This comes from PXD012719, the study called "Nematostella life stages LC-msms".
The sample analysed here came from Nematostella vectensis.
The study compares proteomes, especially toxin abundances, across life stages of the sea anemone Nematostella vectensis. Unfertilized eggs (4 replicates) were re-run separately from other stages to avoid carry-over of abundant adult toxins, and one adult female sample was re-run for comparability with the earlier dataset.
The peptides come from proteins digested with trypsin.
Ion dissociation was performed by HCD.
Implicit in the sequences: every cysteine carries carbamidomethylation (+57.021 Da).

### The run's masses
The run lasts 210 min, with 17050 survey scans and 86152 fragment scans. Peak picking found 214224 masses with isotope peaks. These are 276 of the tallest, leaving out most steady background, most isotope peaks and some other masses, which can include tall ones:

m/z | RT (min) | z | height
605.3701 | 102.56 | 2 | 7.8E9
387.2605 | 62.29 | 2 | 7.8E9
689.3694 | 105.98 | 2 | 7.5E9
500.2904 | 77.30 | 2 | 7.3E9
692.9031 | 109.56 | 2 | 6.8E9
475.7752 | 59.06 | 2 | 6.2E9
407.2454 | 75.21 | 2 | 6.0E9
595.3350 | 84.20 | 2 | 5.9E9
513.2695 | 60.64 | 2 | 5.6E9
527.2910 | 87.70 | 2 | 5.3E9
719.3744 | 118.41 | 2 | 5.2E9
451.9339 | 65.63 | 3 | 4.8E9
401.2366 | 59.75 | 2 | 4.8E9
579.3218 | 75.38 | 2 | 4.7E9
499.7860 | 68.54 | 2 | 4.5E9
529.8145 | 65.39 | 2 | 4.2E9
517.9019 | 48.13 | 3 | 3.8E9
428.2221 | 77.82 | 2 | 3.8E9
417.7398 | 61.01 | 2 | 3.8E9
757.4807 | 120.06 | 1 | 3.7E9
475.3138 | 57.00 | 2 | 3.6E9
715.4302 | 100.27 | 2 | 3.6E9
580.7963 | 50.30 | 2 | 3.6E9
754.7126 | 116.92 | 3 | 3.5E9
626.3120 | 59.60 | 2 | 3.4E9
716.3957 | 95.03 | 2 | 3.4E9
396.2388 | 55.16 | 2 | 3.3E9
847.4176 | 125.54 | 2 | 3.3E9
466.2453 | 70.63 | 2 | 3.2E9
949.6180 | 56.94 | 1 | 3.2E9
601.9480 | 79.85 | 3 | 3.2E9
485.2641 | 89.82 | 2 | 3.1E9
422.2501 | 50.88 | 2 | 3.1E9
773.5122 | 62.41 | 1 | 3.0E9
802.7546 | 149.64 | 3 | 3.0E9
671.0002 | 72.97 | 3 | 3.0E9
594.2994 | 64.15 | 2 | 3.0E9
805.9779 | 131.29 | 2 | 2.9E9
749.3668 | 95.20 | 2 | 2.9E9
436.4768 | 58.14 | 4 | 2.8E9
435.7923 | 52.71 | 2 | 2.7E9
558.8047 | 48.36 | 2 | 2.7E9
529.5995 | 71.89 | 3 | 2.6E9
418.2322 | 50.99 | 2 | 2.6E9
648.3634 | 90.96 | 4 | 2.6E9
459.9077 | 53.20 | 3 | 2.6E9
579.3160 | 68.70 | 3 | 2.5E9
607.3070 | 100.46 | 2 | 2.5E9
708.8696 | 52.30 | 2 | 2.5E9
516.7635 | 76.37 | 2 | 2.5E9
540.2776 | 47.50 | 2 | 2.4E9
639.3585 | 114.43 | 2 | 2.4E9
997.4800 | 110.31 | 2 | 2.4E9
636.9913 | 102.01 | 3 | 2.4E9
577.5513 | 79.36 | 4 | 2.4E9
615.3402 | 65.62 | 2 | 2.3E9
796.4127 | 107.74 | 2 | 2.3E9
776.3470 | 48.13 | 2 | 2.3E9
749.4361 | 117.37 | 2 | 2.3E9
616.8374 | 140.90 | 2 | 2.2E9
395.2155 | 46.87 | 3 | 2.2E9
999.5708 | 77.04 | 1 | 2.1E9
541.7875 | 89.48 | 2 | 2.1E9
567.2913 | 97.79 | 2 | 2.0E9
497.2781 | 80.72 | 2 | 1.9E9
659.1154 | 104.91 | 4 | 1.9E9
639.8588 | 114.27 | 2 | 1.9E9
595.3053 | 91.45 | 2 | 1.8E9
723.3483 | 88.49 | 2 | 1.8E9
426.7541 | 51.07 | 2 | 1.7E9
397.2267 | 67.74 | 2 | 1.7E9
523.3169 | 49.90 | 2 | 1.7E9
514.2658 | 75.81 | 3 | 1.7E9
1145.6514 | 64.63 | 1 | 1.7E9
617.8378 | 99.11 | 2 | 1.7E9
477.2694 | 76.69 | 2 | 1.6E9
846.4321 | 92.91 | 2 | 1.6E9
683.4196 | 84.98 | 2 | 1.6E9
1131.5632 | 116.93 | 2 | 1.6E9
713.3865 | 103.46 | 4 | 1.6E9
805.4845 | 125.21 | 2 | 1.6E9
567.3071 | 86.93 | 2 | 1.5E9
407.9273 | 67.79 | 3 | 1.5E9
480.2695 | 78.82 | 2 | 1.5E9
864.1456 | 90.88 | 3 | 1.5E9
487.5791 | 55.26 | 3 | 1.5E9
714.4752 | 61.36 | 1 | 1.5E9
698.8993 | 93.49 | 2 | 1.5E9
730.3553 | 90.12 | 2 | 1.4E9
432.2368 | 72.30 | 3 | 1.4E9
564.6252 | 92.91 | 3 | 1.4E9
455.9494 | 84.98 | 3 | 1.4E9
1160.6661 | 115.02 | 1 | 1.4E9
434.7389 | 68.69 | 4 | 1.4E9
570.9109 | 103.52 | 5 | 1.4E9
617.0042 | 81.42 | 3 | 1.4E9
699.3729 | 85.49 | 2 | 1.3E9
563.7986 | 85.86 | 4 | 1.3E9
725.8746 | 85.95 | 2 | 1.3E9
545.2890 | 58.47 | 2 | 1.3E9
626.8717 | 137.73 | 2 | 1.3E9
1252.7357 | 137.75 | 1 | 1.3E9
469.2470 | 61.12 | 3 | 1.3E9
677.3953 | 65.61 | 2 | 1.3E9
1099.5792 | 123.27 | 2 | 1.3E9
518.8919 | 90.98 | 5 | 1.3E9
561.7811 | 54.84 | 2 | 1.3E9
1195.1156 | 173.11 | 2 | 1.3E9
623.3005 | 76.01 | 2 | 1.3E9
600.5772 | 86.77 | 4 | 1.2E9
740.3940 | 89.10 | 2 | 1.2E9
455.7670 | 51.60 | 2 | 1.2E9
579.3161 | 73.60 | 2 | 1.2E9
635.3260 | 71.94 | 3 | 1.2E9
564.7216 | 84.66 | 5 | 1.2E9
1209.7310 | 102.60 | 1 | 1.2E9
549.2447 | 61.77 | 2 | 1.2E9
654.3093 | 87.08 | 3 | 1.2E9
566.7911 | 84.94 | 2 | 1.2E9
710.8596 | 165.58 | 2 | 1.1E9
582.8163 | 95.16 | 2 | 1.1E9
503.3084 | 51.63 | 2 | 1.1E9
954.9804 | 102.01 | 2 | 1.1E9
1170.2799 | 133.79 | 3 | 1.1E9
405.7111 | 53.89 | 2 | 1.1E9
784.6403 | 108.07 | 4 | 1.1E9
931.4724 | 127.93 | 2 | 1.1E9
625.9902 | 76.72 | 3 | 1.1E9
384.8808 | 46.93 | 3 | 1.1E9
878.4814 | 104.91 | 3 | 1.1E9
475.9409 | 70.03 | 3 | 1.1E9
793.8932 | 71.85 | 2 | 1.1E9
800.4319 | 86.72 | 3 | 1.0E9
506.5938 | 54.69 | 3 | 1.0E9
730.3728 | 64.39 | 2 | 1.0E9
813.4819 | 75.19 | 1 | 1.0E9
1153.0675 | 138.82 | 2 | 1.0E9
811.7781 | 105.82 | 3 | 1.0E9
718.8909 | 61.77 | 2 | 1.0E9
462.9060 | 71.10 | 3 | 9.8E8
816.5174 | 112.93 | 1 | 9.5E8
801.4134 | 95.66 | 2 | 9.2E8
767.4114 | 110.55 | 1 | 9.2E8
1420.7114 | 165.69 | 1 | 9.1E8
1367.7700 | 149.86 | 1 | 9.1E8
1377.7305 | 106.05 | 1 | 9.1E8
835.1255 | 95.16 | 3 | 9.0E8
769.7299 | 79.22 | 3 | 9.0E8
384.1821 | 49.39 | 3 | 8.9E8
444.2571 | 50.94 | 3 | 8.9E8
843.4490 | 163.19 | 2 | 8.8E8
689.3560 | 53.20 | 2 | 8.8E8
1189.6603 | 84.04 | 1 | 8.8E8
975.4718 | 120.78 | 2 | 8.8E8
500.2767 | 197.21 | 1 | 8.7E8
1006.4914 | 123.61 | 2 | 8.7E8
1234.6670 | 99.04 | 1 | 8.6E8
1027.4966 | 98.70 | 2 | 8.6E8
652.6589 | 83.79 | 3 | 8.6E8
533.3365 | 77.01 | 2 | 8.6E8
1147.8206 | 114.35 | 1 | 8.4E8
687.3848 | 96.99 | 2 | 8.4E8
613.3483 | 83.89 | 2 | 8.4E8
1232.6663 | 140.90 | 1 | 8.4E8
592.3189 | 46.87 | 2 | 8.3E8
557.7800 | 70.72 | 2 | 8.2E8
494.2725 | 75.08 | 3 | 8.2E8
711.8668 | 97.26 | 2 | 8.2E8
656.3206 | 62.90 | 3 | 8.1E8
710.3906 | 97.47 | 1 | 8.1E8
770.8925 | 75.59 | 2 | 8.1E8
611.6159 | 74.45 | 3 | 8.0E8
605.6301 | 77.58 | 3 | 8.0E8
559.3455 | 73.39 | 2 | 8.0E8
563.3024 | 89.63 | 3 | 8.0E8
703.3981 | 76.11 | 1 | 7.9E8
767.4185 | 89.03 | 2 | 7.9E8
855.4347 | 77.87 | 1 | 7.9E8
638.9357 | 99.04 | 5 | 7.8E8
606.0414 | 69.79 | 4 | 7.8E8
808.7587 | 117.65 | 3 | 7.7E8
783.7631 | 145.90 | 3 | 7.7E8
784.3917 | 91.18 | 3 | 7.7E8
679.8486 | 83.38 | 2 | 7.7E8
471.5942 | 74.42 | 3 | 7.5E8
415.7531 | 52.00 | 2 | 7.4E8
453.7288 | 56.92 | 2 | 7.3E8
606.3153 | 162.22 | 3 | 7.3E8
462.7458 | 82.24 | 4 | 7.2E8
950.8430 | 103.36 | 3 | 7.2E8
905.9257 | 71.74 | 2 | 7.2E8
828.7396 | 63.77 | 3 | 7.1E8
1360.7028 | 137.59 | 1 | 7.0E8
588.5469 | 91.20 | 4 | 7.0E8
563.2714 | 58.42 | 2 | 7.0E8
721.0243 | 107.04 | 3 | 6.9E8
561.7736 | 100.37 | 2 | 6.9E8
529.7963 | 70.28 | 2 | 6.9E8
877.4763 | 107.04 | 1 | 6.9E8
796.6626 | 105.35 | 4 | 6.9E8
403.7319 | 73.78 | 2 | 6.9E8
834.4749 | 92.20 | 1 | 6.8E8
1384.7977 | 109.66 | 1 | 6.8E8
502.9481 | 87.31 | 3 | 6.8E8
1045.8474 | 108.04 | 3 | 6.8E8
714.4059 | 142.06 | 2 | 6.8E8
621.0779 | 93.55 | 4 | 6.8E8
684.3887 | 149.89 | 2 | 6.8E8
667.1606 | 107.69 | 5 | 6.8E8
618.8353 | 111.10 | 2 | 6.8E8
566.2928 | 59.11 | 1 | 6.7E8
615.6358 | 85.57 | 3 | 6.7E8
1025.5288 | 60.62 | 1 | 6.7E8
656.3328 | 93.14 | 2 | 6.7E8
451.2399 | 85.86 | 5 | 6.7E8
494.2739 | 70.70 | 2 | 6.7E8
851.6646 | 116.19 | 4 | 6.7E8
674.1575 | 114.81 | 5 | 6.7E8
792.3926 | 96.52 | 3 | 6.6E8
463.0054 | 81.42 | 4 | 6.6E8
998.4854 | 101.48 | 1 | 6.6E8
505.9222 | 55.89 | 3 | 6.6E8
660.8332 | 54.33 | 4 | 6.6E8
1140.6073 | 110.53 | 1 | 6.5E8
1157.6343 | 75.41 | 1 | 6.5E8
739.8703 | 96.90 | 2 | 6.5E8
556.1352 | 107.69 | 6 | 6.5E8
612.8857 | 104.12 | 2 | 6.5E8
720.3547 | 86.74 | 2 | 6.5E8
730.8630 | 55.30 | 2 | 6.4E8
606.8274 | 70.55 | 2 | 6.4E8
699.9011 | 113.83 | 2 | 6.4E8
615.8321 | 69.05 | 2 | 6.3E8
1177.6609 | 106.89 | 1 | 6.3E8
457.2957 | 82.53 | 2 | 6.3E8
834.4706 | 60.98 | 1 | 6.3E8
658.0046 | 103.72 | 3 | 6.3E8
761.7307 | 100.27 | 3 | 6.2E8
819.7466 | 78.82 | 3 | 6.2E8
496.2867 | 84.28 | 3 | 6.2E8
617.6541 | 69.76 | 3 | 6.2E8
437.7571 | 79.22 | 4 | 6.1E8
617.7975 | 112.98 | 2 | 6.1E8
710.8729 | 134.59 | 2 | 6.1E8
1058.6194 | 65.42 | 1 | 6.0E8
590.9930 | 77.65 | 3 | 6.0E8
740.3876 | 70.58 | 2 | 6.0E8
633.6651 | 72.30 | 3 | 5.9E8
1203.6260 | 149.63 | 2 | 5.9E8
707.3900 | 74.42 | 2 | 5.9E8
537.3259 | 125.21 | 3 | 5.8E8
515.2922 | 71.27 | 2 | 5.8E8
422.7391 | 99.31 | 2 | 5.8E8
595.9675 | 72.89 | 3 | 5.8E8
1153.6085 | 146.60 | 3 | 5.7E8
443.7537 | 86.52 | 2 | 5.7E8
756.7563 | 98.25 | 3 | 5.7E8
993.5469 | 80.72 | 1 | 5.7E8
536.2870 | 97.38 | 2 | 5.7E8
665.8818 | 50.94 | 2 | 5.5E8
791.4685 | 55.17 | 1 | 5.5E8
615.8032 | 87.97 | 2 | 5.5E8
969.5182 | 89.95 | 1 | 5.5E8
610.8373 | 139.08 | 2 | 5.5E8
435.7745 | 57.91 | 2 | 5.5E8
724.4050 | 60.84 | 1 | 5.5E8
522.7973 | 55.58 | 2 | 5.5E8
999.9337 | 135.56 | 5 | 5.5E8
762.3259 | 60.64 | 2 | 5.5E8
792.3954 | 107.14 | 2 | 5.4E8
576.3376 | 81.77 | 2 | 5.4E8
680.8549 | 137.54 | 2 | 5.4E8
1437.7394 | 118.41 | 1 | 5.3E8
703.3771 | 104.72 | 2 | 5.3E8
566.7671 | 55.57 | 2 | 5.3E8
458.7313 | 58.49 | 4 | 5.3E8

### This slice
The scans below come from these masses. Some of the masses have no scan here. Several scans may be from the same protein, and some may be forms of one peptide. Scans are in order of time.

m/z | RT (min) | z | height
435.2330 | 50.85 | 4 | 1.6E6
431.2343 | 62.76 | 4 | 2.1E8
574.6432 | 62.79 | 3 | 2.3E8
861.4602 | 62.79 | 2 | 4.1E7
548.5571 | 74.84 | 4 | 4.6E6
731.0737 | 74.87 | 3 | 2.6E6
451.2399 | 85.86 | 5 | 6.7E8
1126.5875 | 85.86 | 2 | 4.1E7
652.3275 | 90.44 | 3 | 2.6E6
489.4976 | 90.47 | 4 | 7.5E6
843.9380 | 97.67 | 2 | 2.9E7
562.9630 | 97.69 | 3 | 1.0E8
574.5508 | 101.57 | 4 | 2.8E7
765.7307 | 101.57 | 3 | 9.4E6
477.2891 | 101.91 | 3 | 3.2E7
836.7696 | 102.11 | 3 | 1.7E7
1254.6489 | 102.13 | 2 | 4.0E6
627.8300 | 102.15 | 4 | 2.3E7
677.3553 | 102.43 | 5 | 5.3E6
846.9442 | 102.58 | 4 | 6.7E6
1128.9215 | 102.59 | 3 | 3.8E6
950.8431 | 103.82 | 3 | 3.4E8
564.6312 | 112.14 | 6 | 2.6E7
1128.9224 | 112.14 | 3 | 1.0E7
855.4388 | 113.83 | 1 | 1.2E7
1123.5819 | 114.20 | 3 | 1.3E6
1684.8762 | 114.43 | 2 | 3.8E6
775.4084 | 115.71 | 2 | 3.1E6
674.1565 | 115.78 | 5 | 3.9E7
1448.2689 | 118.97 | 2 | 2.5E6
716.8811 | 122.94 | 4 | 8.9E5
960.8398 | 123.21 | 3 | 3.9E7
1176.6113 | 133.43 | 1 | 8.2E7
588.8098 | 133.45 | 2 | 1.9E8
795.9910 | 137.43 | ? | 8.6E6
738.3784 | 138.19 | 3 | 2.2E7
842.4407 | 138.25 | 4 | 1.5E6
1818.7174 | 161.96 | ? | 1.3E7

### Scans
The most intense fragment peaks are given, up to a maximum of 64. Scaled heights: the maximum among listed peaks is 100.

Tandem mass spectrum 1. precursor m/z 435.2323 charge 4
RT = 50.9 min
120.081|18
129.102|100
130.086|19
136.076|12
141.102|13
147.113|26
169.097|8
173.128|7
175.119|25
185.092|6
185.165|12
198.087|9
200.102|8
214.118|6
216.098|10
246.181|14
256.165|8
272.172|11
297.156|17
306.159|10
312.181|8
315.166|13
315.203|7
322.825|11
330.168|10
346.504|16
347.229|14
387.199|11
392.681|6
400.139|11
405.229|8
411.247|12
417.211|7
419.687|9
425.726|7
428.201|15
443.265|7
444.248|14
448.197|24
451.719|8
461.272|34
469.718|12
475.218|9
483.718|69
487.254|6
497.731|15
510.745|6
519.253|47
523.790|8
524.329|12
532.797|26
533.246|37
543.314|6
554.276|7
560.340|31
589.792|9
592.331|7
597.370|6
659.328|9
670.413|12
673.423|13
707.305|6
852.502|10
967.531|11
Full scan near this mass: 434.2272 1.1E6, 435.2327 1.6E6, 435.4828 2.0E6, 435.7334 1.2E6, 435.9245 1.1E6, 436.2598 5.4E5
Labelled peaks: 120.081: immonium F, 129.102: y1-H2O, 130.086: y1-NH3, 141.102: a2, 147.113: y1, 169.097: b2, 246.181: y2, 297.156: internal VNT-H2O, 315.166: internal VNT, 347.229: y3, 417.211: b4, 419.687: b7²⁺, 443.265: y4-H2O, 444.248: y4-NH3, 461.272: y4, 483.718: b8²⁺, 533.246: b9²⁺, 543.314: y5-NH3, 554.276: b5, 560.340: y5, 589.792: b10²⁺, 673.423: y6
Possible peptides:
- APTFHHM[+15.9949]QVLVNTVK, confident
Source protein: Vitellogenin (NEMVEDRAFT_v1g205229, A7S177)

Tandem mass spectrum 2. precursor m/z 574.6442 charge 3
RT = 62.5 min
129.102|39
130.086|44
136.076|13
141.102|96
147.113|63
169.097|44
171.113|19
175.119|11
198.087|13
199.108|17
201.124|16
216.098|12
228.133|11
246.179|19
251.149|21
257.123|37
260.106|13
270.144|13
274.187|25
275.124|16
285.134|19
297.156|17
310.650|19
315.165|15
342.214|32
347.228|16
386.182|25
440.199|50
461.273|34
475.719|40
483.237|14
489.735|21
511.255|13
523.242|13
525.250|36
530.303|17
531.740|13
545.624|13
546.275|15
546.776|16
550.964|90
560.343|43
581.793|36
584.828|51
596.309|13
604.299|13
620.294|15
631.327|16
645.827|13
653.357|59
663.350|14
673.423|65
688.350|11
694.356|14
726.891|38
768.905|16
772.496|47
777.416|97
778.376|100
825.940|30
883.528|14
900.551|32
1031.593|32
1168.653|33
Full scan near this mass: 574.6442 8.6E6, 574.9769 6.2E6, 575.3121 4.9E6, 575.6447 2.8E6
Relative to scan 1, the neutral mass is about 15.99 Da lighter. Shared peaks include scan 1's b2, y1, y2, y3, y4, y5 and y6. Shifted by that mass, divided by the ion's charge: that scan's b8²⁺ to 475.719, b9²⁺ to 525.250, b10²⁺ to 581.793.
Labelled peaks: 129.102: y1-H2O, 130.086: y1-NH3, 141.102: a2, 147.113: y1, 169.097: b2, 171.113: internal PT-CO, 198.087: internal NT-H2O, 199.108: internal PT, 201.124: internal TV, 216.098: internal NT, 228.133: internal QV, 246.179: y2, 260.106: internal MQ, 270.144: b3, 275.124: internal HH, 285.134: internal FH, 297.156: internal VNT-H2O, 315.165: internal VNT, 347.228: y3, 386.182: internal TFH, 461.273: y4, 475.719: b8²⁺, 483.237: internal PTFH, 523.242: internal TFHH, 525.250: b9²⁺, 550.964: y14³⁺, 560.343: y5, 581.793: b10²⁺, 584.828: y10²⁺, 620.294: internal PTFHH, 631.327: b11²⁺, 653.357: y11²⁺, 673.423: y6, 688.350: b12²⁺, 726.891: y12²⁺, 768.905: y13-NH3²⁺, 772.496: y7, 777.416: y13²⁺, 825.940: y14²⁺, 883.528: y8-NH3, 900.551: y8, 1031.593: y9, 1168.653: y10
Possible peptides:
- APTFHHMQVLVNTVK, confident
Source protein: Vitellogenin (NEMVEDRAFT_v1g205229, A7S177)

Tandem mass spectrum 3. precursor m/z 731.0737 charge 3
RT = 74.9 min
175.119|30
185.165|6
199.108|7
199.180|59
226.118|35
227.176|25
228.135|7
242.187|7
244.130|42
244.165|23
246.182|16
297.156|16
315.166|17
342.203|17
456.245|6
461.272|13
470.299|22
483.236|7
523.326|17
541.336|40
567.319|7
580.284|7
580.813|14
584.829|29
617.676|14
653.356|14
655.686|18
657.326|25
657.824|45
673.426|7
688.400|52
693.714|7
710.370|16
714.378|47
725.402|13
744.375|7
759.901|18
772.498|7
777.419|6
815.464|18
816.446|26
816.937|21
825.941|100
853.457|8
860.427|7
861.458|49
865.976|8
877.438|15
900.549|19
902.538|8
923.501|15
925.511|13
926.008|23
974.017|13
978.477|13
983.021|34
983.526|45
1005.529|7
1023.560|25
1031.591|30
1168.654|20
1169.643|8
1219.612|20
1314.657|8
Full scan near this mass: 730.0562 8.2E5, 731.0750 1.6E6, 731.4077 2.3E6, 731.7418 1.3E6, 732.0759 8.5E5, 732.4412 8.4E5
Against scan 2, the neutral mass is about 469.29 Da heavier. The peaks in common include scan 2's y7, y8, y9, y10, y10²⁺, y11²⁺, y13²⁺ and y14²⁺. Shifted by that mass, divided by the ion's charge: that scan's b8²⁺ to 710.370 (b12²⁺ here), b9²⁺ to 759.901 (b13²⁺ here), b10²⁺ to 816.446 (b14²⁺ here), b11²⁺ to 865.976 (b15²⁺ here).
Labelled peaks: 199.108: internal PT, 199.180: a2, 227.176: b2, 228.135: internal QV, 244.130: internal DK, 246.182: y2, 315.166: internal DKA, 342.203: b3, 461.272: y4, 470.299: b4, 483.236: internal PTFH, 523.326: b5-H2O, 541.336: b5, 580.813: b10²⁺, 584.829: y10²⁺, 653.356: y11²⁺, 655.686: y17³⁺, 673.426: y6, 710.370: b12²⁺, 725.402: p-NH3³⁺, 759.901: b13²⁺, 772.498: y7, 777.419: y13²⁺, 816.446: b14²⁺, 816.937: y14-H2O²⁺, 825.941: y14²⁺, 861.458: y15²⁺, 865.976: b15²⁺, 900.549: y8, 925.511: y16²⁺, 926.008: y16²⁺ M+1, 974.017: y17-H2O²⁺, 983.021: y17²⁺, 983.526: y17²⁺ M+1, 1023.560: b9, 1031.591: y9, 1168.654: y10
Possible peptides:
- LLDKAPTFHHMQVLVNTVK, confident
Source protein: Vitellogenin (NEMVEDRAFT_v1g205229, A7S177)

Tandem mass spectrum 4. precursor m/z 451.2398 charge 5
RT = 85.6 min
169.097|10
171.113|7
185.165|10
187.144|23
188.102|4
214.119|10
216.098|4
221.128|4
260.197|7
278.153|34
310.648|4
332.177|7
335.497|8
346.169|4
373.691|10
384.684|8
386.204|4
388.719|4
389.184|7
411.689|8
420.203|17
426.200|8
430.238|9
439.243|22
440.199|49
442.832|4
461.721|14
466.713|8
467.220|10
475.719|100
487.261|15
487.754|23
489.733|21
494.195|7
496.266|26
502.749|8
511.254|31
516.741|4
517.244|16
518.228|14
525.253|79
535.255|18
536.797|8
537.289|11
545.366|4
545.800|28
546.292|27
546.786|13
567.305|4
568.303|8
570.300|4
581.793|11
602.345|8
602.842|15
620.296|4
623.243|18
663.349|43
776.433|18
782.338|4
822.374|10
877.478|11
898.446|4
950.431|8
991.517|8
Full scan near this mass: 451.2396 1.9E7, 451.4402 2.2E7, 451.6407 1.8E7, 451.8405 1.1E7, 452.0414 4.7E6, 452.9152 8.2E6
Labelled peaks: no ion series assigned
Possible peptides: not identified

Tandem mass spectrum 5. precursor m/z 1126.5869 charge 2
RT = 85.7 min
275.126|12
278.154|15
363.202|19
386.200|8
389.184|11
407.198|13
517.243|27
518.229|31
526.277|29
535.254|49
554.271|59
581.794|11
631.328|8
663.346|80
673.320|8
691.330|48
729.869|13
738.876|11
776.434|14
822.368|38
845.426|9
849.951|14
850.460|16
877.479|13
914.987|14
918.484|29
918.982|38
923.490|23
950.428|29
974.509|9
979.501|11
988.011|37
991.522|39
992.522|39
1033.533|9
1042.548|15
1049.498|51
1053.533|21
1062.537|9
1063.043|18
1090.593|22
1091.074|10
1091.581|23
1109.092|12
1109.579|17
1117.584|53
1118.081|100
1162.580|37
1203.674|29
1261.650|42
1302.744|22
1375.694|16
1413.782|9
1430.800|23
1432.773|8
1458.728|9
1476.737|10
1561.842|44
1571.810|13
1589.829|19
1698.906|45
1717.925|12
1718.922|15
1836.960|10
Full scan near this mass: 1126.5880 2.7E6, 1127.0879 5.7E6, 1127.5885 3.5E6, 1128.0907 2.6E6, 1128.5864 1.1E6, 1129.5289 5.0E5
Labelled peaks: no ion series assigned
Possible peptides: no reliable match

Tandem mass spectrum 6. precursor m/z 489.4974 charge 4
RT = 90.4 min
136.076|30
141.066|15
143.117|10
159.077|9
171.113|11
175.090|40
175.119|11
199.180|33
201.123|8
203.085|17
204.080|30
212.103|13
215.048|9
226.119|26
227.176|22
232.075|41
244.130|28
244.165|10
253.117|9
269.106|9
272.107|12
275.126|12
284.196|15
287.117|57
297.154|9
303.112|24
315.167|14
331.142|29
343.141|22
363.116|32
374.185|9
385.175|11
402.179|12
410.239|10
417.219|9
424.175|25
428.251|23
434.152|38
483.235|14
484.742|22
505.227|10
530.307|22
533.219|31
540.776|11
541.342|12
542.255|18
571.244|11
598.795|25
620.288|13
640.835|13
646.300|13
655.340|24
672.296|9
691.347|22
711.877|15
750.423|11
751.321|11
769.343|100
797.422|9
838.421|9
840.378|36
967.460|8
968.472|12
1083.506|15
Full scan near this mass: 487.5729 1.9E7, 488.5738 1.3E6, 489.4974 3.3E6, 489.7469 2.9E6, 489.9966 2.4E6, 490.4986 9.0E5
Labelled peaks: 143.117: internal AV-CO, 171.113: internal AV, 175.090: a2, 199.180: internal LL-CO, 203.085: b2, 204.080: internal AC-CO, 227.176: internal LL, 232.075: internal AC, 244.130: internal DK, 269.106: y2-H2O, 275.126: internal HH, 284.196: internal AVL, 287.117: y2, 303.112: internal ACA, 315.167: internal DKA, 331.142: internal CAV, 363.116: b3, 385.175: y6²⁺, 402.179: internal ACAV, 424.175: y3, 428.251: internal LDKA, 434.152: b4, 483.235: internal PTFH, 484.742: y8²⁺, 505.227: a5, 533.219: b5, 542.255: y9²⁺, 571.244: y4, 598.795: y10²⁺, 646.300: b6, 655.340: y11²⁺, 672.296: y5, 711.877: y12²⁺, 769.343: y6, 840.378: y7, 968.472: y8, 1083.506: y9
Possible peptides:
- MACAVLLLDKAPTFHHM, confident
Source protein: Vitellogenin (NEMVEDRAFT_v1g205229, A7S177)

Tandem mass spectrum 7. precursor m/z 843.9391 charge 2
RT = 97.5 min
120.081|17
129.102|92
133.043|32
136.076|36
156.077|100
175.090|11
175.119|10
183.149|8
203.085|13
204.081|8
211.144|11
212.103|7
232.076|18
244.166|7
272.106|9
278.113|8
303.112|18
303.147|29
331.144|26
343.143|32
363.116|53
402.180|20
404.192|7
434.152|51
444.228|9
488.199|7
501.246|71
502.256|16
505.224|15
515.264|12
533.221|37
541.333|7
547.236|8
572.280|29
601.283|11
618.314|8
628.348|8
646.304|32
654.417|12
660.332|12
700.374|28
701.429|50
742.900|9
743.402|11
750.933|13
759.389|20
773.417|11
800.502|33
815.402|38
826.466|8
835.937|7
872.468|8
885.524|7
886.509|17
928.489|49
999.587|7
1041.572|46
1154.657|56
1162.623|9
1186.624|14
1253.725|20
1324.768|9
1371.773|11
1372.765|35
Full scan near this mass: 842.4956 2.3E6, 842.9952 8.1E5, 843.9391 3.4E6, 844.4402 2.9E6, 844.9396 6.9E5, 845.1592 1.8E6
Compared with scan 6, this peptide measures about 268.10 Da lighter. Shared peaks include that scan's b2, b3, b4, b5 and b6. Shifted by that mass: that scan's y3 to 156.077 (y1 here), y4 to 303.147 (y2 here), y5 to 404.192 (y3 here), y6 to 501.246 (y4 here), y7 to 572.280 (y5 here).
Labelled peaks: 120.081: immonium F, 133.043: immonium C(cam), 156.077: y1, 175.090: a2, 203.085: b2, 204.081: internal AC-CO, 232.076: internal AC, 303.112: internal ACA, 303.147: y2, 331.144: internal CAV, 363.116: b3, 402.180: internal ACAV, 404.192: y3, 434.152: b4, 444.228: internal CAVL, 501.246: y4, 505.224: a5, 533.221: b5, 572.280: y5, 618.314: a6, 646.304: b6, 700.374: y6, 742.900: y13²⁺, 743.402: y13²⁺ M+1, 759.389: b7, 815.402: y7, 872.468: b8, 928.489: y8, 1041.572: y9, 1154.657: y10, 1186.624: b11, 1253.725: y11, 1324.768: y12
Possible peptides:
- MACAVLLLDKAPTFH, confident
Source protein: Vitellogenin (NEMVEDRAFT_v1g205229, A7S177)

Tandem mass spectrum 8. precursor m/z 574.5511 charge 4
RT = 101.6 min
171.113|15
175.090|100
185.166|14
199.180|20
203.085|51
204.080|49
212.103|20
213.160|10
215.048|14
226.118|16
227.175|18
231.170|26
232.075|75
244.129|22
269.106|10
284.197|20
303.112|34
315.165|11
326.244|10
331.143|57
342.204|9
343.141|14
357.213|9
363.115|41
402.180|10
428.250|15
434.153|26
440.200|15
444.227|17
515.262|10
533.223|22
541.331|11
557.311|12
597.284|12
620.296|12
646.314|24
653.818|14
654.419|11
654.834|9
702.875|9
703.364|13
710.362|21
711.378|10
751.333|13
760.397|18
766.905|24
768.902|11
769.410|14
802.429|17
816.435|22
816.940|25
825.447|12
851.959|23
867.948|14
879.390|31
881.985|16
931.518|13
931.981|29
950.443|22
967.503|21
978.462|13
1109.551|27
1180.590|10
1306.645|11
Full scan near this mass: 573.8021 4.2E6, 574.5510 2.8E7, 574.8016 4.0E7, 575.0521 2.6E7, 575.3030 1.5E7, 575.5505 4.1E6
Compared with scan 6, this peptide measures about 340.21 Da heavier. The peaks in common include scan 6's b2, b3, b4 and b5. Moved by the same mass, divided by the ion's charge: that scan's y6 to 1109.551 (y9 here), y7 to 1180.590 (y10 here), y10²⁺ to 768.902 (y13²⁺ here), y11²⁺ to 825.447 (y14²⁺ here), y12²⁺ to 881.985 (y15²⁺ here).
Labelled peaks: 175.090: a2, 203.085: b2, 213.160: y2-H2O, 231.170: y2, 284.197: internal AVL, 303.112: internal ACA, 315.165: internal DKA, 326.244: internal VLL, 331.143: internal CAV, 342.204: y3-NH3, 357.213: internal LDK, 363.115: b3, 402.180: internal ACAV, 428.250: internal LDKA, 434.153: b4, 444.227: internal CAVL, 533.223: b5, 620.296: internal PTFHH, 703.364: y12-H2O²⁺, 751.333: internal PTFHHM, 760.397: y13-NH3²⁺, 768.902: y13²⁺, 769.410: y13²⁺ M+1, 816.435: y14-H2O²⁺, 816.940: y14-NH3²⁺, 825.447: y14²⁺, 881.985: y15²⁺, 931.518: y16²⁺, 1109.551: y9, 1180.590: y10
Possible peptides:
- MACAVLLLDKAPTFHHMQVL, fairly confident
Source protein: Vitellogenin (NEMVEDRAFT_v1g205229, A7S177)

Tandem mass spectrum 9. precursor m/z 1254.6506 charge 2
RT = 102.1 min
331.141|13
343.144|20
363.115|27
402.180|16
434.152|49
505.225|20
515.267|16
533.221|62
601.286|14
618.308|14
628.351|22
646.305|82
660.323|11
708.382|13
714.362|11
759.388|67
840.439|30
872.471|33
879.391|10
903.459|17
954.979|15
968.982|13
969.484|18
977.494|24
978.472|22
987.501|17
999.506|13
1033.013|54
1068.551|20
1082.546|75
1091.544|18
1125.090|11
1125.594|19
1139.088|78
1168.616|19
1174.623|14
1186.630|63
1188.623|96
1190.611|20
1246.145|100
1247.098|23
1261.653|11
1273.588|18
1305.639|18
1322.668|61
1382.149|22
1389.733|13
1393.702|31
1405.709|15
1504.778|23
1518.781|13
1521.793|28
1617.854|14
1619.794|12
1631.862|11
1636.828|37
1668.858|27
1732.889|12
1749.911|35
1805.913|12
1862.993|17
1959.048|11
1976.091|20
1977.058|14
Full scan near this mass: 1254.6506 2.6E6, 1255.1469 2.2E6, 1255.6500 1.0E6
Against scan 8, this peptide measures about 213.11 Da heavier. Recurring here: that scan's b3, b4 and b5. Shifted by that mass: scan 8's y9 to 1322.668 (y11 here), y10 to 1393.702 (y12 here).
Labelled peaks: 331.141: internal CAV, 363.115: b3, 402.180: internal ACAV, 434.152: b4, 505.225: a5, 533.221: b5, 618.308: a6, 646.305: b6, 759.388: b7, 840.439: y7, 872.471: b8, 903.459: b16²⁺, 968.982: b17²⁺, 969.484: b9-H2O, 977.494: y8, 987.501: b9, 1033.013: b18²⁺, 1082.546: b19²⁺, 1139.088: b20²⁺, 1168.616: b11-H2O, 1186.630: b11, 1188.623: b21²⁺, 1246.145: p-NH3²⁺, 1305.639: y11-NH3, 1322.668: y11, 1393.702: y12, 1504.778: y13-NH3, 1521.793: y13, 1619.794: y14-NH3, 1636.828: y14, 1668.858: b15, 1732.889: y15-NH3, 1749.911: y15, 1805.913: b16, 1862.993: y16, 1959.048: y17-NH3, 1976.091: y17
Possible peptides:
- MACAVLLLDKAPTFHHMQVLVN, confident
Source protein: Vitellogenin (NEMVEDRAFT_v1g205229, A7S177)

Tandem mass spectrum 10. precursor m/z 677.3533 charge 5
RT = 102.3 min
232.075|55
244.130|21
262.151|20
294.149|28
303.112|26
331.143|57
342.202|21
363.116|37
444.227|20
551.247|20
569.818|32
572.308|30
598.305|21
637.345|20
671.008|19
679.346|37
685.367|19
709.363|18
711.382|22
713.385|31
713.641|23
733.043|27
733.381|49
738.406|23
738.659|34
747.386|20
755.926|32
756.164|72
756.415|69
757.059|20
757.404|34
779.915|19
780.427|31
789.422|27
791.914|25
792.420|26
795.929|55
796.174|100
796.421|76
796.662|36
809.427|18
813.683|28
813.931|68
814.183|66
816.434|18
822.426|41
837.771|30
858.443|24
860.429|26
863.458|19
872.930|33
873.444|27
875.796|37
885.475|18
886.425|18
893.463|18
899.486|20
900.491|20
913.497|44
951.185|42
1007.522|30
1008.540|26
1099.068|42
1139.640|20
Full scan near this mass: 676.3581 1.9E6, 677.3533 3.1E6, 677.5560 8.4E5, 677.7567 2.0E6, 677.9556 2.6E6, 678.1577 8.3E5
Labelled peaks: no ion series assigned
Possible peptides: no peptide assigned

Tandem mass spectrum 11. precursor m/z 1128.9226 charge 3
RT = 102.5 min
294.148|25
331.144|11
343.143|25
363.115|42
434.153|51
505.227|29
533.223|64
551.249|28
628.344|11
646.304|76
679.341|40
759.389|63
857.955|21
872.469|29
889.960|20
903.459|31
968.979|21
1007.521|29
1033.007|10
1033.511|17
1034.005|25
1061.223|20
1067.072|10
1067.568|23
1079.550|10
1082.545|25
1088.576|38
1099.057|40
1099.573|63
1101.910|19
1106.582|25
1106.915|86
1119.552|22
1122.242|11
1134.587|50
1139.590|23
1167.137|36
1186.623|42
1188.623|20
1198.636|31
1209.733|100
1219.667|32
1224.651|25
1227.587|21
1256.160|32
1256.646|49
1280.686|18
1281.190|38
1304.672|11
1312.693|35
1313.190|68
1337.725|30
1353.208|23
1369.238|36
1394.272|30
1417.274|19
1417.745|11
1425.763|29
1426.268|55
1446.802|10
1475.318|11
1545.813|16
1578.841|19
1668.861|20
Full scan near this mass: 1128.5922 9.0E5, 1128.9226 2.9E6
Relative to scan 9, this peptide measures about 876.46 Da heavier. The peaks in common include scan 9's b4, b5, b6, b7, b8, b11, b15 and b16²⁺.
Labelled peaks: 294.148: y2, 331.144: internal CAV, 363.115: b3, 434.153: b4, 505.227: a5, 533.223: b5, 551.249: y4, 646.304: b6, 679.341: y5, 759.389: b7, 872.469: b8, 903.459: b16²⁺, 1186.623: b11, 1188.623: y10-NH3, 1304.672: y22-H2O²⁺, 1417.745: b25²⁺, 1668.861: b15
Possible peptides:
- MACAVLLLDKAPTFHHM[+15.9949]QVLVNTVKQEM[+15.9949]K, fairly confident
Source protein: Vitellogenin (NEMVEDRAFT_v1g205229, A7S177)

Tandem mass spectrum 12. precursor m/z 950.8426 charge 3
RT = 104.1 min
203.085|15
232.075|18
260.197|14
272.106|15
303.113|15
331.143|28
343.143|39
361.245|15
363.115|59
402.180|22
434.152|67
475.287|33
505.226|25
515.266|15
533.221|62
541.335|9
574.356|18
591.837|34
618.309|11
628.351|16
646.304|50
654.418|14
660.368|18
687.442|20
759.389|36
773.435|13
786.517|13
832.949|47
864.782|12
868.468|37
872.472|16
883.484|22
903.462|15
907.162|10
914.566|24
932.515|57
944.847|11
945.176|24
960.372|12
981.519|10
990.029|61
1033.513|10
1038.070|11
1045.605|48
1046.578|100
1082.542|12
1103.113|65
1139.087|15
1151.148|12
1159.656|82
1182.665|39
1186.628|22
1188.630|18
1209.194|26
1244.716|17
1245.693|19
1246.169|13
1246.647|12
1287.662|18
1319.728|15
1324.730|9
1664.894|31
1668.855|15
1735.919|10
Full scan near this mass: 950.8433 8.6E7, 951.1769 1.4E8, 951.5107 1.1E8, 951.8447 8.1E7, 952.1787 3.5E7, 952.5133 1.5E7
Labelled peaks: no ion series assigned
Possible peptides: none found

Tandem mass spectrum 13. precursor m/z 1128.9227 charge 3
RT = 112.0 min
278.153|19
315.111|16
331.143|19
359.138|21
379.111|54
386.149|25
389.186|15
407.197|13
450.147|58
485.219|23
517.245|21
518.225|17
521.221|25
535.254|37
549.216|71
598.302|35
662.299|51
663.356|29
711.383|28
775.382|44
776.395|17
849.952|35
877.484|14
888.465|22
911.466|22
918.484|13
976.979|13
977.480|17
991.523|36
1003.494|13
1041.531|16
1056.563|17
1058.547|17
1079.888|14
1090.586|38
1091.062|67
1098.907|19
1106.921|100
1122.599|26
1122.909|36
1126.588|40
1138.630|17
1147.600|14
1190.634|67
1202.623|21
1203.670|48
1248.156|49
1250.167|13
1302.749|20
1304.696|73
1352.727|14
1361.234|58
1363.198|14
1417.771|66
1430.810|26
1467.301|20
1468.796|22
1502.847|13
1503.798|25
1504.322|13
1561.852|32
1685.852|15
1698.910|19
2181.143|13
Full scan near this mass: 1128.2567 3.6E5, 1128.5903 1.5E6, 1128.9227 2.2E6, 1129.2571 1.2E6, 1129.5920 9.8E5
Labelled peaks: 278.153: y2, 315.111: b3-CH4SO, 331.143: internal CAV, 379.111: b3, 386.149: b4-CH4SO, 389.186: y3-H2O, 407.197: y3, 450.147: b4, 485.219: b5-CH4SO, 517.245: y4-H2O, 518.225: y4-NH3, 521.221: a5, 535.254: y4, 549.216: b5, 598.302: b6-CH4SO, 662.299: b6, 663.356: y5, 711.383: b7-CH4SO, 775.382: b7, 888.465: b8, 911.466: b16²⁺, 1003.494: b9, 1122.909: p-H2O³⁺, 1138.630: b11-CH4SO, 1202.623: b11, 1503.798: y26²⁺
Possible peptides:
- M[+15.9949]ACAVLLLDKAPTFHHM[+15.9949]QVLVNTVKQEMK, fairly confident
Source protein: Vitellogenin (NEMVEDRAFT_v1g205229, A7S177)

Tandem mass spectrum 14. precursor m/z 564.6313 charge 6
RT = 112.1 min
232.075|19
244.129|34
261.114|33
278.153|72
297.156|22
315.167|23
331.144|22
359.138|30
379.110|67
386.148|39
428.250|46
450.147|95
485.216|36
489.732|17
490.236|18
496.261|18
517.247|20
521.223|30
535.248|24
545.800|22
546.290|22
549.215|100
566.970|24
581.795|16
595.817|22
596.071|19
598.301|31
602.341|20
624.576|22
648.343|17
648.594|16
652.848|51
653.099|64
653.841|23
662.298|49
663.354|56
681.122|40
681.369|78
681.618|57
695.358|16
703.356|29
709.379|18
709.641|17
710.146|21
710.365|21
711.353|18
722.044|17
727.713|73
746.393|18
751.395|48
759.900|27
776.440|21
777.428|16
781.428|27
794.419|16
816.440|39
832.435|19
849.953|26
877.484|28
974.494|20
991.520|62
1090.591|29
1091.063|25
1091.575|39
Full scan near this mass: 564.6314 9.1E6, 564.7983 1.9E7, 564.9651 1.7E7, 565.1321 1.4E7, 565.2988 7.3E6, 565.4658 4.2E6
Relative to scan 13, the neutral mass is about 2.00 Da lighter. The peaks in common include scan 13's b3, b4, b5, b6, y2 and y4.
Labelled peaks: 232.075: internal AC, 244.129: internal DK, 278.153: y2, 315.167: internal DKA, 331.144: internal CAV, 379.110: b3, 386.148: b4-CH4SO, 428.250: internal LDKA, 450.147: b4, 485.216: b5-CH4SO, 496.261: y8²⁺, 517.247: y4-H2O, 521.223: a5, 535.248: y4, 545.800: y9²⁺, 549.215: b5, 566.970: y14³⁺, 598.301: b6-CH4SO, 602.341: y10²⁺, 662.298: b6, 695.358: y17³⁺, 727.713: y18³⁺, 751.395: y19³⁺, 776.440: y6, 781.428: y13²⁺, 832.435: y21³⁺, 849.953: y14²⁺, 877.484: y7, 974.494: y8-NH3, 991.520: y8, 1090.591: y9, 1091.063: y18²⁺
Possible peptides:
- M[+15.9949]ACAVLLLDKAPTFHHMQVLVNTVK[+14.0157]QEMK, leaning
Source protein: Vitellogenin (NEMVEDRAFT_v1g205229, A7S177), if the peptide is right

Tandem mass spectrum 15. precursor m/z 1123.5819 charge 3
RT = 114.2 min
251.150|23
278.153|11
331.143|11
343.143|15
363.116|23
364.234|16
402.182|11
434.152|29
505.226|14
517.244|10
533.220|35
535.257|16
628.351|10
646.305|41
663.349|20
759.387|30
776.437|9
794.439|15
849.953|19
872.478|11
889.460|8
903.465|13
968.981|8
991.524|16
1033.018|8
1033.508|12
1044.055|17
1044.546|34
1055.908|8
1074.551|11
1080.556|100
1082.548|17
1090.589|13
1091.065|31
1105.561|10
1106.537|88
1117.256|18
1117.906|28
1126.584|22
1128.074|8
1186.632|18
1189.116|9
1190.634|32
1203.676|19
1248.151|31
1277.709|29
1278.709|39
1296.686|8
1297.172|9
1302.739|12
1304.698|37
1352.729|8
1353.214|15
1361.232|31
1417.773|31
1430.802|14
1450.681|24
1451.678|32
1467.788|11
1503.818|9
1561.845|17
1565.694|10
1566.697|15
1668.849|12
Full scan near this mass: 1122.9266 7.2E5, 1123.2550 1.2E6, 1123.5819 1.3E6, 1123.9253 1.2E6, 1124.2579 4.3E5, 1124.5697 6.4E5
Against scan 11, the neutral mass is about 16.02 Da lighter. Recurring here: scan 11's b4, b5, b6, b7, b8, b11, b15 and b16²⁺.
Labelled peaks: 278.153: y2, 331.143: internal CAV, 363.116: b3, 402.182: internal ACAV, 434.152: b4, 505.226: a5, 517.244: y4-H2O, 533.220: b5, 535.257: y4, 646.305: b6, 663.349: y5, 759.387: b7, 872.478: b8, 903.465: b16²⁺, 1117.906: p-NH3³⁺, 1186.632: b11, 1296.686: y22-H2O²⁺, 1297.172: y22-NH3²⁺, 1353.214: y23-H2O²⁺, 1503.818: y26²⁺, 1668.849: b15
Possible peptides:
- MACAVLLLDKAPTFHHM[+15.9949]QVLVNTVKQEMK, fairly confident
Source protein: Vitellogenin (NEMVEDRAFT_v1g205229, A7S177)

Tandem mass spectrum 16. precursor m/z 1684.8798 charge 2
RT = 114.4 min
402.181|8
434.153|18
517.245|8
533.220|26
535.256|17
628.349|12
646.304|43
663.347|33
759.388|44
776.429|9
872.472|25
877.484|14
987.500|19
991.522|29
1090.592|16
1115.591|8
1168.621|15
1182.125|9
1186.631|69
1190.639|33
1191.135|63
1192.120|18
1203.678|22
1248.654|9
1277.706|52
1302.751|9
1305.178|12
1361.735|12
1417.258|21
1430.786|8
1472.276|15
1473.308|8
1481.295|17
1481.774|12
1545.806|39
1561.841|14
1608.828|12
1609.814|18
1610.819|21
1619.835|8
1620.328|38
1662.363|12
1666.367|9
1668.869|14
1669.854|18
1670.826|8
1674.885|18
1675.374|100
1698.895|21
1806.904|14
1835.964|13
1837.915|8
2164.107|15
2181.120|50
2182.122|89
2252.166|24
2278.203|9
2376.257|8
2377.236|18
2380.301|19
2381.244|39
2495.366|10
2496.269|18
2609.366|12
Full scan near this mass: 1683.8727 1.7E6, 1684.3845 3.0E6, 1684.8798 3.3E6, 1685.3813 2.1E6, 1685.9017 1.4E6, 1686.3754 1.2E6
Same neutral mass as scan 15, at another charge and at about the same time. Shared peaks include scan 15's b5, b6, b7, b8, b11, b15, y4 and y5.
Labelled peaks: 402.181: internal ACAV, 434.153: b4, 517.245: y4-H2O, 533.220: b5, 535.256: y4, 646.304: b6, 663.347: y5, 759.388: b7, 872.472: b8, 987.500: b9, 1115.591: b10, 1168.621: b11-H2O, 1186.631: b11, 1481.774: b26²⁺, 1545.806: y13-H2O, 1610.819: y28-NH3²⁺, 1668.869: b15
Possible peptides:
- MACAVLLLDKAPTFHHM[+15.9949]QVLVNTVKQEMK, fairly confident
Source protein: Vitellogenin (NEMVEDRAFT_v1g205229, A7S177)

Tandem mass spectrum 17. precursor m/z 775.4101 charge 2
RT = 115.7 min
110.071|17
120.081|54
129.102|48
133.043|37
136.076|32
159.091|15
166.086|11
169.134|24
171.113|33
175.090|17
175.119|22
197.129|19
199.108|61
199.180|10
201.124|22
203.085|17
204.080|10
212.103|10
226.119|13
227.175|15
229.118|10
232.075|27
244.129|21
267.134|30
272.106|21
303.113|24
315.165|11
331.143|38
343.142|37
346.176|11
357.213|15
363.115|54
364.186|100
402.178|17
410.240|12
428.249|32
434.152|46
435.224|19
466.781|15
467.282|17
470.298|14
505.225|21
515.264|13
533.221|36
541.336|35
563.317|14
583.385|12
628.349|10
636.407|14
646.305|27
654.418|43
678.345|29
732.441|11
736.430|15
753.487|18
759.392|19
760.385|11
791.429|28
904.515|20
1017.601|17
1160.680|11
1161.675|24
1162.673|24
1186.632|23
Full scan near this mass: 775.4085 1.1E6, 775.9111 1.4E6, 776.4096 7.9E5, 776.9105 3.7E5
Compared with scan 7, this peptide measures about 137.06 Da lighter. Recurring here: scan 7's b2, b3, b4, b5, b6, b7 and b11. Shifted by that mass: scan 7's y2 to 166.086 (y1 here), y3 to 267.134 (y2 here), y4 to 364.186 (y3 here), y5 to 435.224 (y4 here), y6 to 563.317 (y5 here).
Labelled peaks: 120.081: immonium F, 133.043: immonium C(cam), 166.086: y1, 175.090: a2, 203.085: b2, 267.134: y2, 303.113: internal ACA, 315.165: internal DKA, 331.143: internal CAV, 346.176: y3-H2O, 357.213: internal LDK, 363.115: b3, 364.186: y3, 402.178: internal ACAV, 428.249: internal LDKA, 434.152: b4, 435.224: y4, 470.298: internal LLDK, 505.225: a5, 533.221: b5, 563.317: y5, 646.305: b6, 678.345: y6, 759.392: b7, 791.429: y7, 904.515: y8, 1017.601: y9, 1186.632: b11
Possible peptides:
- MACAVLLLDKAPTF, confident
Source protein: Vitellogenin (NEMVEDRAFT_v1g205229, A7S177)

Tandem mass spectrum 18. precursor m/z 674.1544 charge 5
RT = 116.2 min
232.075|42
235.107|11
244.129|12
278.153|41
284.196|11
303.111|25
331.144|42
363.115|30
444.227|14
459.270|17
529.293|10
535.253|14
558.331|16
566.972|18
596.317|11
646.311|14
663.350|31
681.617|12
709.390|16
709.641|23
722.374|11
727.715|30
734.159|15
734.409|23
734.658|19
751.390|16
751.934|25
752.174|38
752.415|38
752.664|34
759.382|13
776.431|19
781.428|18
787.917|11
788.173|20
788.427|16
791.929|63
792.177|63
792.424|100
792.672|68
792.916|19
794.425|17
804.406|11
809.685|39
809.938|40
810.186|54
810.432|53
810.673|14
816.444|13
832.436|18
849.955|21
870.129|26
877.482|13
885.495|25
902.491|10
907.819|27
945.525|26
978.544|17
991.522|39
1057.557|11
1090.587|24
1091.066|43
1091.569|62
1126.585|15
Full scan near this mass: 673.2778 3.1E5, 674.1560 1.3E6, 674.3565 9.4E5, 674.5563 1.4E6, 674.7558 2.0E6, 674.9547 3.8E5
Relative to scan 15, this peptide measures about 1.99 Da lighter. Recurring here: that scan's b3, b6, b7, y2 and y4.
Labelled peaks: 278.153: y2, 284.196: internal AVL, 303.111: internal ACA, 331.144: internal CAV, 363.115: b3, 444.227: internal CAVL, 535.253: y4, 566.972: y14³⁺, 646.311: b6, 727.715: y18³⁺, 751.390: y19³⁺, 759.382: b7, 776.431: y6, 781.428: y13²⁺, 832.436: y21³⁺, 849.955: y14²⁺, 870.129: y22³⁺, 877.482: y7, 907.819: y23³⁺, 945.525: y24³⁺, 978.544: y25³⁺, 991.522: y8, 1090.587: y9, 1091.066: y18²⁺, 1091.569: y18²⁺ M+1, 1126.585: y19²⁺
Possible peptides:
- MACAVLLLDKAPTFHHMQVLVNTVK[+14.0157]QEMK, leaning
Source protein: Vitellogenin (NEMVEDRAFT_v1g205229, A7S177), if the peptide is right

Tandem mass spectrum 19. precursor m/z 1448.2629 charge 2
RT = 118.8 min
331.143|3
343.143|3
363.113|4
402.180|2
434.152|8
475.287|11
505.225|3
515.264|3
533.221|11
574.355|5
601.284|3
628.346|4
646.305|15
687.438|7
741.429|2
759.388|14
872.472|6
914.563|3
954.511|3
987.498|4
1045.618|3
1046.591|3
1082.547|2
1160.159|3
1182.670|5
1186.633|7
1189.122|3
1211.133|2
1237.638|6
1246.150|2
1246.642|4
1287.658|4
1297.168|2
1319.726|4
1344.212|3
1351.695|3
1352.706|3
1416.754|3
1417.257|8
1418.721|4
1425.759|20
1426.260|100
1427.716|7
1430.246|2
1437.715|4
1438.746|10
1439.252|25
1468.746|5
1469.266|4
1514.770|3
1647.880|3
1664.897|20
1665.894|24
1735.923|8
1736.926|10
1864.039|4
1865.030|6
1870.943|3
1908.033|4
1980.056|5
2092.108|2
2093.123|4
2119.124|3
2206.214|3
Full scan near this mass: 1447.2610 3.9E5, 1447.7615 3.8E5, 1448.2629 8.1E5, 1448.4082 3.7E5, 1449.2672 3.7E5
Labelled peaks: 331.143: internal CAV, 363.113: b3, 402.180: internal ACAV, 434.152: b4, 505.225: a5, 533.221: b5, 646.305: b6, 759.388: b7, 872.472: b8, 987.498: b9, 1186.633: b11, 1439.252: p-H2O²⁺, 1514.770: b14-NH3, 2119.124: y18-H2O
Possible peptides:
- MACAVLLLDKAPTFHHM[+15.9949]QVLVNTVK[+43.0058], tentative
Source protein: Vitellogenin (NEMVEDRAFT_v1g205229, A7S177), if the peptide is right

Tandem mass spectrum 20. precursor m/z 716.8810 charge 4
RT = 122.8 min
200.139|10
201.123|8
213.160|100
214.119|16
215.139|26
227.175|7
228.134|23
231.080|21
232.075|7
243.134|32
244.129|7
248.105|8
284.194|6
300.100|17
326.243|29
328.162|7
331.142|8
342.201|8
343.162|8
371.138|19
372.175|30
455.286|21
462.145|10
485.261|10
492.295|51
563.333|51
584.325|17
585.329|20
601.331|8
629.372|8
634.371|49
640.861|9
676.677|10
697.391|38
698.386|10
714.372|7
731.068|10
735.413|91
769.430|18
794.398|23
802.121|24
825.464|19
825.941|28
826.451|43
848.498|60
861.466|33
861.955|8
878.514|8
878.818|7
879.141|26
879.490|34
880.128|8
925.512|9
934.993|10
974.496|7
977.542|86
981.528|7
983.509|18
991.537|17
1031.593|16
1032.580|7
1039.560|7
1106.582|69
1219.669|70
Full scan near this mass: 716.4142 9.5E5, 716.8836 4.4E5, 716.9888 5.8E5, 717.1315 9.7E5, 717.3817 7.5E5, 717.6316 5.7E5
Labelled peaks: no ion series assigned
Possible peptides: no confident match

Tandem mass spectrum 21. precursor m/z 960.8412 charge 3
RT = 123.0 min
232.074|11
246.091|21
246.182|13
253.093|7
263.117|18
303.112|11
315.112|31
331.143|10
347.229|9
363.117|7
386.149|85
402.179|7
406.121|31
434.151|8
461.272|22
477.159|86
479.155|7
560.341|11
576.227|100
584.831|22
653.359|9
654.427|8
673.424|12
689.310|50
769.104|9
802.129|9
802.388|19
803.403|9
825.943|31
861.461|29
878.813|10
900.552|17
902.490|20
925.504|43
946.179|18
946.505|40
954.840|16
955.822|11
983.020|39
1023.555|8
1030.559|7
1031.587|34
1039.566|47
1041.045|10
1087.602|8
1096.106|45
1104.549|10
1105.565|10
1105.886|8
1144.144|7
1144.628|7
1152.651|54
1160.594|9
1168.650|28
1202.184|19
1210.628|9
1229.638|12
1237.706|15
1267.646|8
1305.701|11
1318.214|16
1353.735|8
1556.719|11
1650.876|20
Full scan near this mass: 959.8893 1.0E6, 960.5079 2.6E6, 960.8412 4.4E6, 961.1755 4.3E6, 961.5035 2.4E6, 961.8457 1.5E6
Labelled peaks: 232.074: internal AC, 246.182: y2, 303.112: internal ACA, 331.143: internal CAV, 347.229: y3, 402.179: internal ACAV, 461.272: y4, 560.341: y5, 584.831: y10²⁺, 653.359: y11²⁺, 673.424: y6, 825.943: y14²⁺, 861.461: y15²⁺, 878.813: y23³⁺, 900.552: y8, 902.490: y24³⁺, 925.504: y16²⁺, 954.840: p-H2O³⁺, 983.020: y17²⁺, 1030.559: y18-H2O²⁺, 1031.587: y9, 1039.566: y18²⁺, 1087.602: y19-NH3²⁺, 1096.106: y19²⁺, 1104.549: b19²⁺, 1144.144: y20-NH3²⁺, 1152.651: y20²⁺, 1168.650: y10, 1202.184: y21²⁺, 1210.628: b21²⁺, 1237.706: y22²⁺, 1267.646: b22²⁺, 1305.701: y11, 1650.876: y14
Possible peptides:
- [+27.9949]-M[+15.9949]ACAVLLLDKAPTFHHMQVLVNTVK, tentative
Source protein: Vitellogenin (NEMVEDRAFT_v1g205229, A7S177), if the peptide is right

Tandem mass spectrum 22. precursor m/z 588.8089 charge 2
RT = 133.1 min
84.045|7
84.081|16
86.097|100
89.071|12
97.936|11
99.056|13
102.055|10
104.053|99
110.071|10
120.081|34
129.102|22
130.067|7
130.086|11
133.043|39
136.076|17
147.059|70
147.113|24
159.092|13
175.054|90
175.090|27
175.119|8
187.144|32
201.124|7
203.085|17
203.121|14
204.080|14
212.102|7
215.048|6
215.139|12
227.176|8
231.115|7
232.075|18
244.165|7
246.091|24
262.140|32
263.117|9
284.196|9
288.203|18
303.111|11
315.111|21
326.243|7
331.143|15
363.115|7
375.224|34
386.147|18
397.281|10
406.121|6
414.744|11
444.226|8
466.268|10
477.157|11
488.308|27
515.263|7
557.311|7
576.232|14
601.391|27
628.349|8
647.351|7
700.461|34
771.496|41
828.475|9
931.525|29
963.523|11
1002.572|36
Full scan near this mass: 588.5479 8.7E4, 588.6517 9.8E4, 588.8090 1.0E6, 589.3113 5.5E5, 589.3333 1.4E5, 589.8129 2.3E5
Labelled peaks: 84.081: immonium K-NH3, 86.097: immonium L/I, 104.053: immonium M, 129.102: y1-H2O, 130.086: y1-NH3, 133.043: immonium C(cam), 147.059: a1, 147.113: y1, 175.054: b1, 204.080: internal AC-CO, 227.176: internal LL, 232.075: internal AC, 246.091: b2, 262.140: y2, 284.196: internal AVL, 303.111: internal ACA, 326.243: internal VLL, 331.143: internal CAV, 375.224: y3, 397.281: internal AVLL, 406.121: b3, 444.226: internal CAVL, 466.268: y8²⁺, 477.157: b4, 488.308: y4, 576.232: b5, 601.391: y5, 700.461: y6, 771.496: y7, 931.525: y8, 1002.572: y9
Possible peptides:
- [+43.0058]-MACAVLLLDK, fairly confident
Source protein: Vitellogenin (NEMVEDRAFT_v1g205229, A7S177)

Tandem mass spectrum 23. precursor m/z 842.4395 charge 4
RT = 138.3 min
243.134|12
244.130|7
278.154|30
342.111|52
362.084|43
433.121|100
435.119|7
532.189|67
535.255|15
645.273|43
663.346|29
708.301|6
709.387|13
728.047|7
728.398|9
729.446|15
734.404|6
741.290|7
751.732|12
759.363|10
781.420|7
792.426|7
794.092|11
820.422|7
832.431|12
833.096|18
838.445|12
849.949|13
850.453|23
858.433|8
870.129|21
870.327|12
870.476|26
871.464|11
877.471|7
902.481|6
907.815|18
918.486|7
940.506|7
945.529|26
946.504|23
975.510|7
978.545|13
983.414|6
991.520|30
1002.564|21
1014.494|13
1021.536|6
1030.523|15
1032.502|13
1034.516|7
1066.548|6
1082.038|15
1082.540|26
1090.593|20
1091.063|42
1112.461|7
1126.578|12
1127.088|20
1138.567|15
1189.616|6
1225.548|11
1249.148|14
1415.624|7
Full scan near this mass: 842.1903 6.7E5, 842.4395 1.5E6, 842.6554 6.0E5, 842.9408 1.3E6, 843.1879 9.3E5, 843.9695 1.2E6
Labelled peaks: 278.154: y2, 535.255: y4, 781.420: y13²⁺, 794.092: y20³⁺, 832.431: y21³⁺, 849.949: y14²⁺, 850.453: y14²⁺ M+1, 870.129: y22³⁺, 877.471: y7, 907.815: y23³⁺, 918.486: y15²⁺, 945.529: y24³⁺, 978.545: y25³⁺, 991.520: y8, 1030.523: b27³⁺, 1082.540: b19²⁺, 1090.593: y9, 1091.063: y18²⁺, 1126.578: y19²⁺, 1127.088: y19²⁺ M+1
Possible peptides:
- MACAVLLLDKAPTFHHMQVLVNTVK[+14.0157]QEMK, tentative
Source protein: Vitellogenin (NEMVEDRAFT_v1g205229, A7S177), if the peptide is right

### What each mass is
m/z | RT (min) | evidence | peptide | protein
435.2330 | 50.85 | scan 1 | APTFHHM[+15.9949]QVLVNTVK | Vitellogenin (A7S177)
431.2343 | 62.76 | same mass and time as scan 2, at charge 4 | APTFHHMQVLVNTVK | Vitellogenin (A7S177)
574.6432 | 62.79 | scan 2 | APTFHHMQVLVNTVK | Vitellogenin (A7S177)
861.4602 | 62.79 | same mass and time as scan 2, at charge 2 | APTFHHMQVLVNTVK | Vitellogenin (A7S177)
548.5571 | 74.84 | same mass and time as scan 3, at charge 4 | LLDKAPTFHHMQVLVNTVK | Vitellogenin (A7S177)
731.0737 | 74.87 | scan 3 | LLDKAPTFHHMQVLVNTVK | Vitellogenin (A7S177)
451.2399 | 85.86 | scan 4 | not assigned | -
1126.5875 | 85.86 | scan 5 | not assigned | -
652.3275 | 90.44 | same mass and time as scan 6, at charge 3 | MACAVLLLDKAPTFHHM | Vitellogenin (A7S177)
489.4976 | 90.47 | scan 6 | MACAVLLLDKAPTFHHM | Vitellogenin (A7S177)
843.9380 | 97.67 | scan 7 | MACAVLLLDKAPTFH | Vitellogenin (A7S177)
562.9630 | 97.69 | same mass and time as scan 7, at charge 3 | MACAVLLLDKAPTFH | Vitellogenin (A7S177)
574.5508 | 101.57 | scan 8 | MACAVLLLDKAPTFHHMQVL | Vitellogenin (A7S177)
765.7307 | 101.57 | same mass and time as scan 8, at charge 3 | MACAVLLLDKAPTFHHMQVL | Vitellogenin (A7S177)
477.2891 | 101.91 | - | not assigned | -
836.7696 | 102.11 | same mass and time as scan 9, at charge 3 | MACAVLLLDKAPTFHHMQVLVN | Vitellogenin (A7S177)
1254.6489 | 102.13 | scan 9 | MACAVLLLDKAPTFHHMQVLVN | Vitellogenin (A7S177)
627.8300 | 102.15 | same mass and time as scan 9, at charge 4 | MACAVLLLDKAPTFHHMQVLVN | Vitellogenin (A7S177)
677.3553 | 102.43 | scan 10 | not assigned | -
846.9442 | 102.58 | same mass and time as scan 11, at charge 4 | MACAVLLLDKAPTFHHM[+15.9949]QVLVNTVKQEM[+15.9949]K | Vitellogenin (A7S177)
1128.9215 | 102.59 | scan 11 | MACAVLLLDKAPTFHHM[+15.9949]QVLVNTVKQEM[+15.9949]K | Vitellogenin (A7S177)
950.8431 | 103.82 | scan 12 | not assigned | -
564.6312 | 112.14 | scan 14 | M[+15.9949]ACAVLLLDKAPTFHHMQVLVNTVK[+14.0157]QEMK (uncertain) | Vitellogenin (A7S177), if the peptide is right
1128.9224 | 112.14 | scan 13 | M[+15.9949]ACAVLLLDKAPTFHHM[+15.9949]QVLVNTVKQEMK | Vitellogenin (A7S177)
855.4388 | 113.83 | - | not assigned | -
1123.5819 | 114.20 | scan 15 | MACAVLLLDKAPTFHHM[+15.9949]QVLVNTVKQEMK | Vitellogenin (A7S177)
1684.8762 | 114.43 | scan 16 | MACAVLLLDKAPTFHHM[+15.9949]QVLVNTVKQEMK | Vitellogenin (A7S177)
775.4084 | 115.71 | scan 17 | MACAVLLLDKAPTF | Vitellogenin (A7S177)
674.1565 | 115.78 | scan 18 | MACAVLLLDKAPTFHHMQVLVNTVK[+14.0157]QEMK (uncertain) | Vitellogenin (A7S177), if the peptide is right
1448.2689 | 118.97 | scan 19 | MACAVLLLDKAPTFHHM[+15.9949]QVLVNTVK[+43.0058] (only a guess) | Vitellogenin (A7S177), if the peptide is right
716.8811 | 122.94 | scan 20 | not assigned | -
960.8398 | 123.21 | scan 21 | [+27.9949]-M[+15.9949]ACAVLLLDKAPTFHHMQVLVNTVK (only a guess) | Vitellogenin (A7S177), if the peptide is right
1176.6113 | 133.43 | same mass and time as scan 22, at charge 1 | [+43.0058]-MACAVLLLDK | Vitellogenin (A7S177)
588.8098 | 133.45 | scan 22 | [+43.0058]-MACAVLLLDK | Vitellogenin (A7S177)
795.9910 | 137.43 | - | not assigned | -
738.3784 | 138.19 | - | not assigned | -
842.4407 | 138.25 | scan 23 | MACAVLLLDKAPTFHHMQVLVNTVK[+14.0157]QEMK (only a guess) | Vitellogenin (A7S177), if the peptide is right
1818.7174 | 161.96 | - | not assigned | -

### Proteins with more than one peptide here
- Scans 1, 2, 3, 6, 7, 8, 9, 11, 13, 15, 16, 17 and 22: 9 peptides of Vitellogenin (NEMVEDRAFT_v1g205229, A7S177). These scans cover residues 632-660 of its 1488 residues. Scans 14, 18, 19, 21 and 23 may belong here too.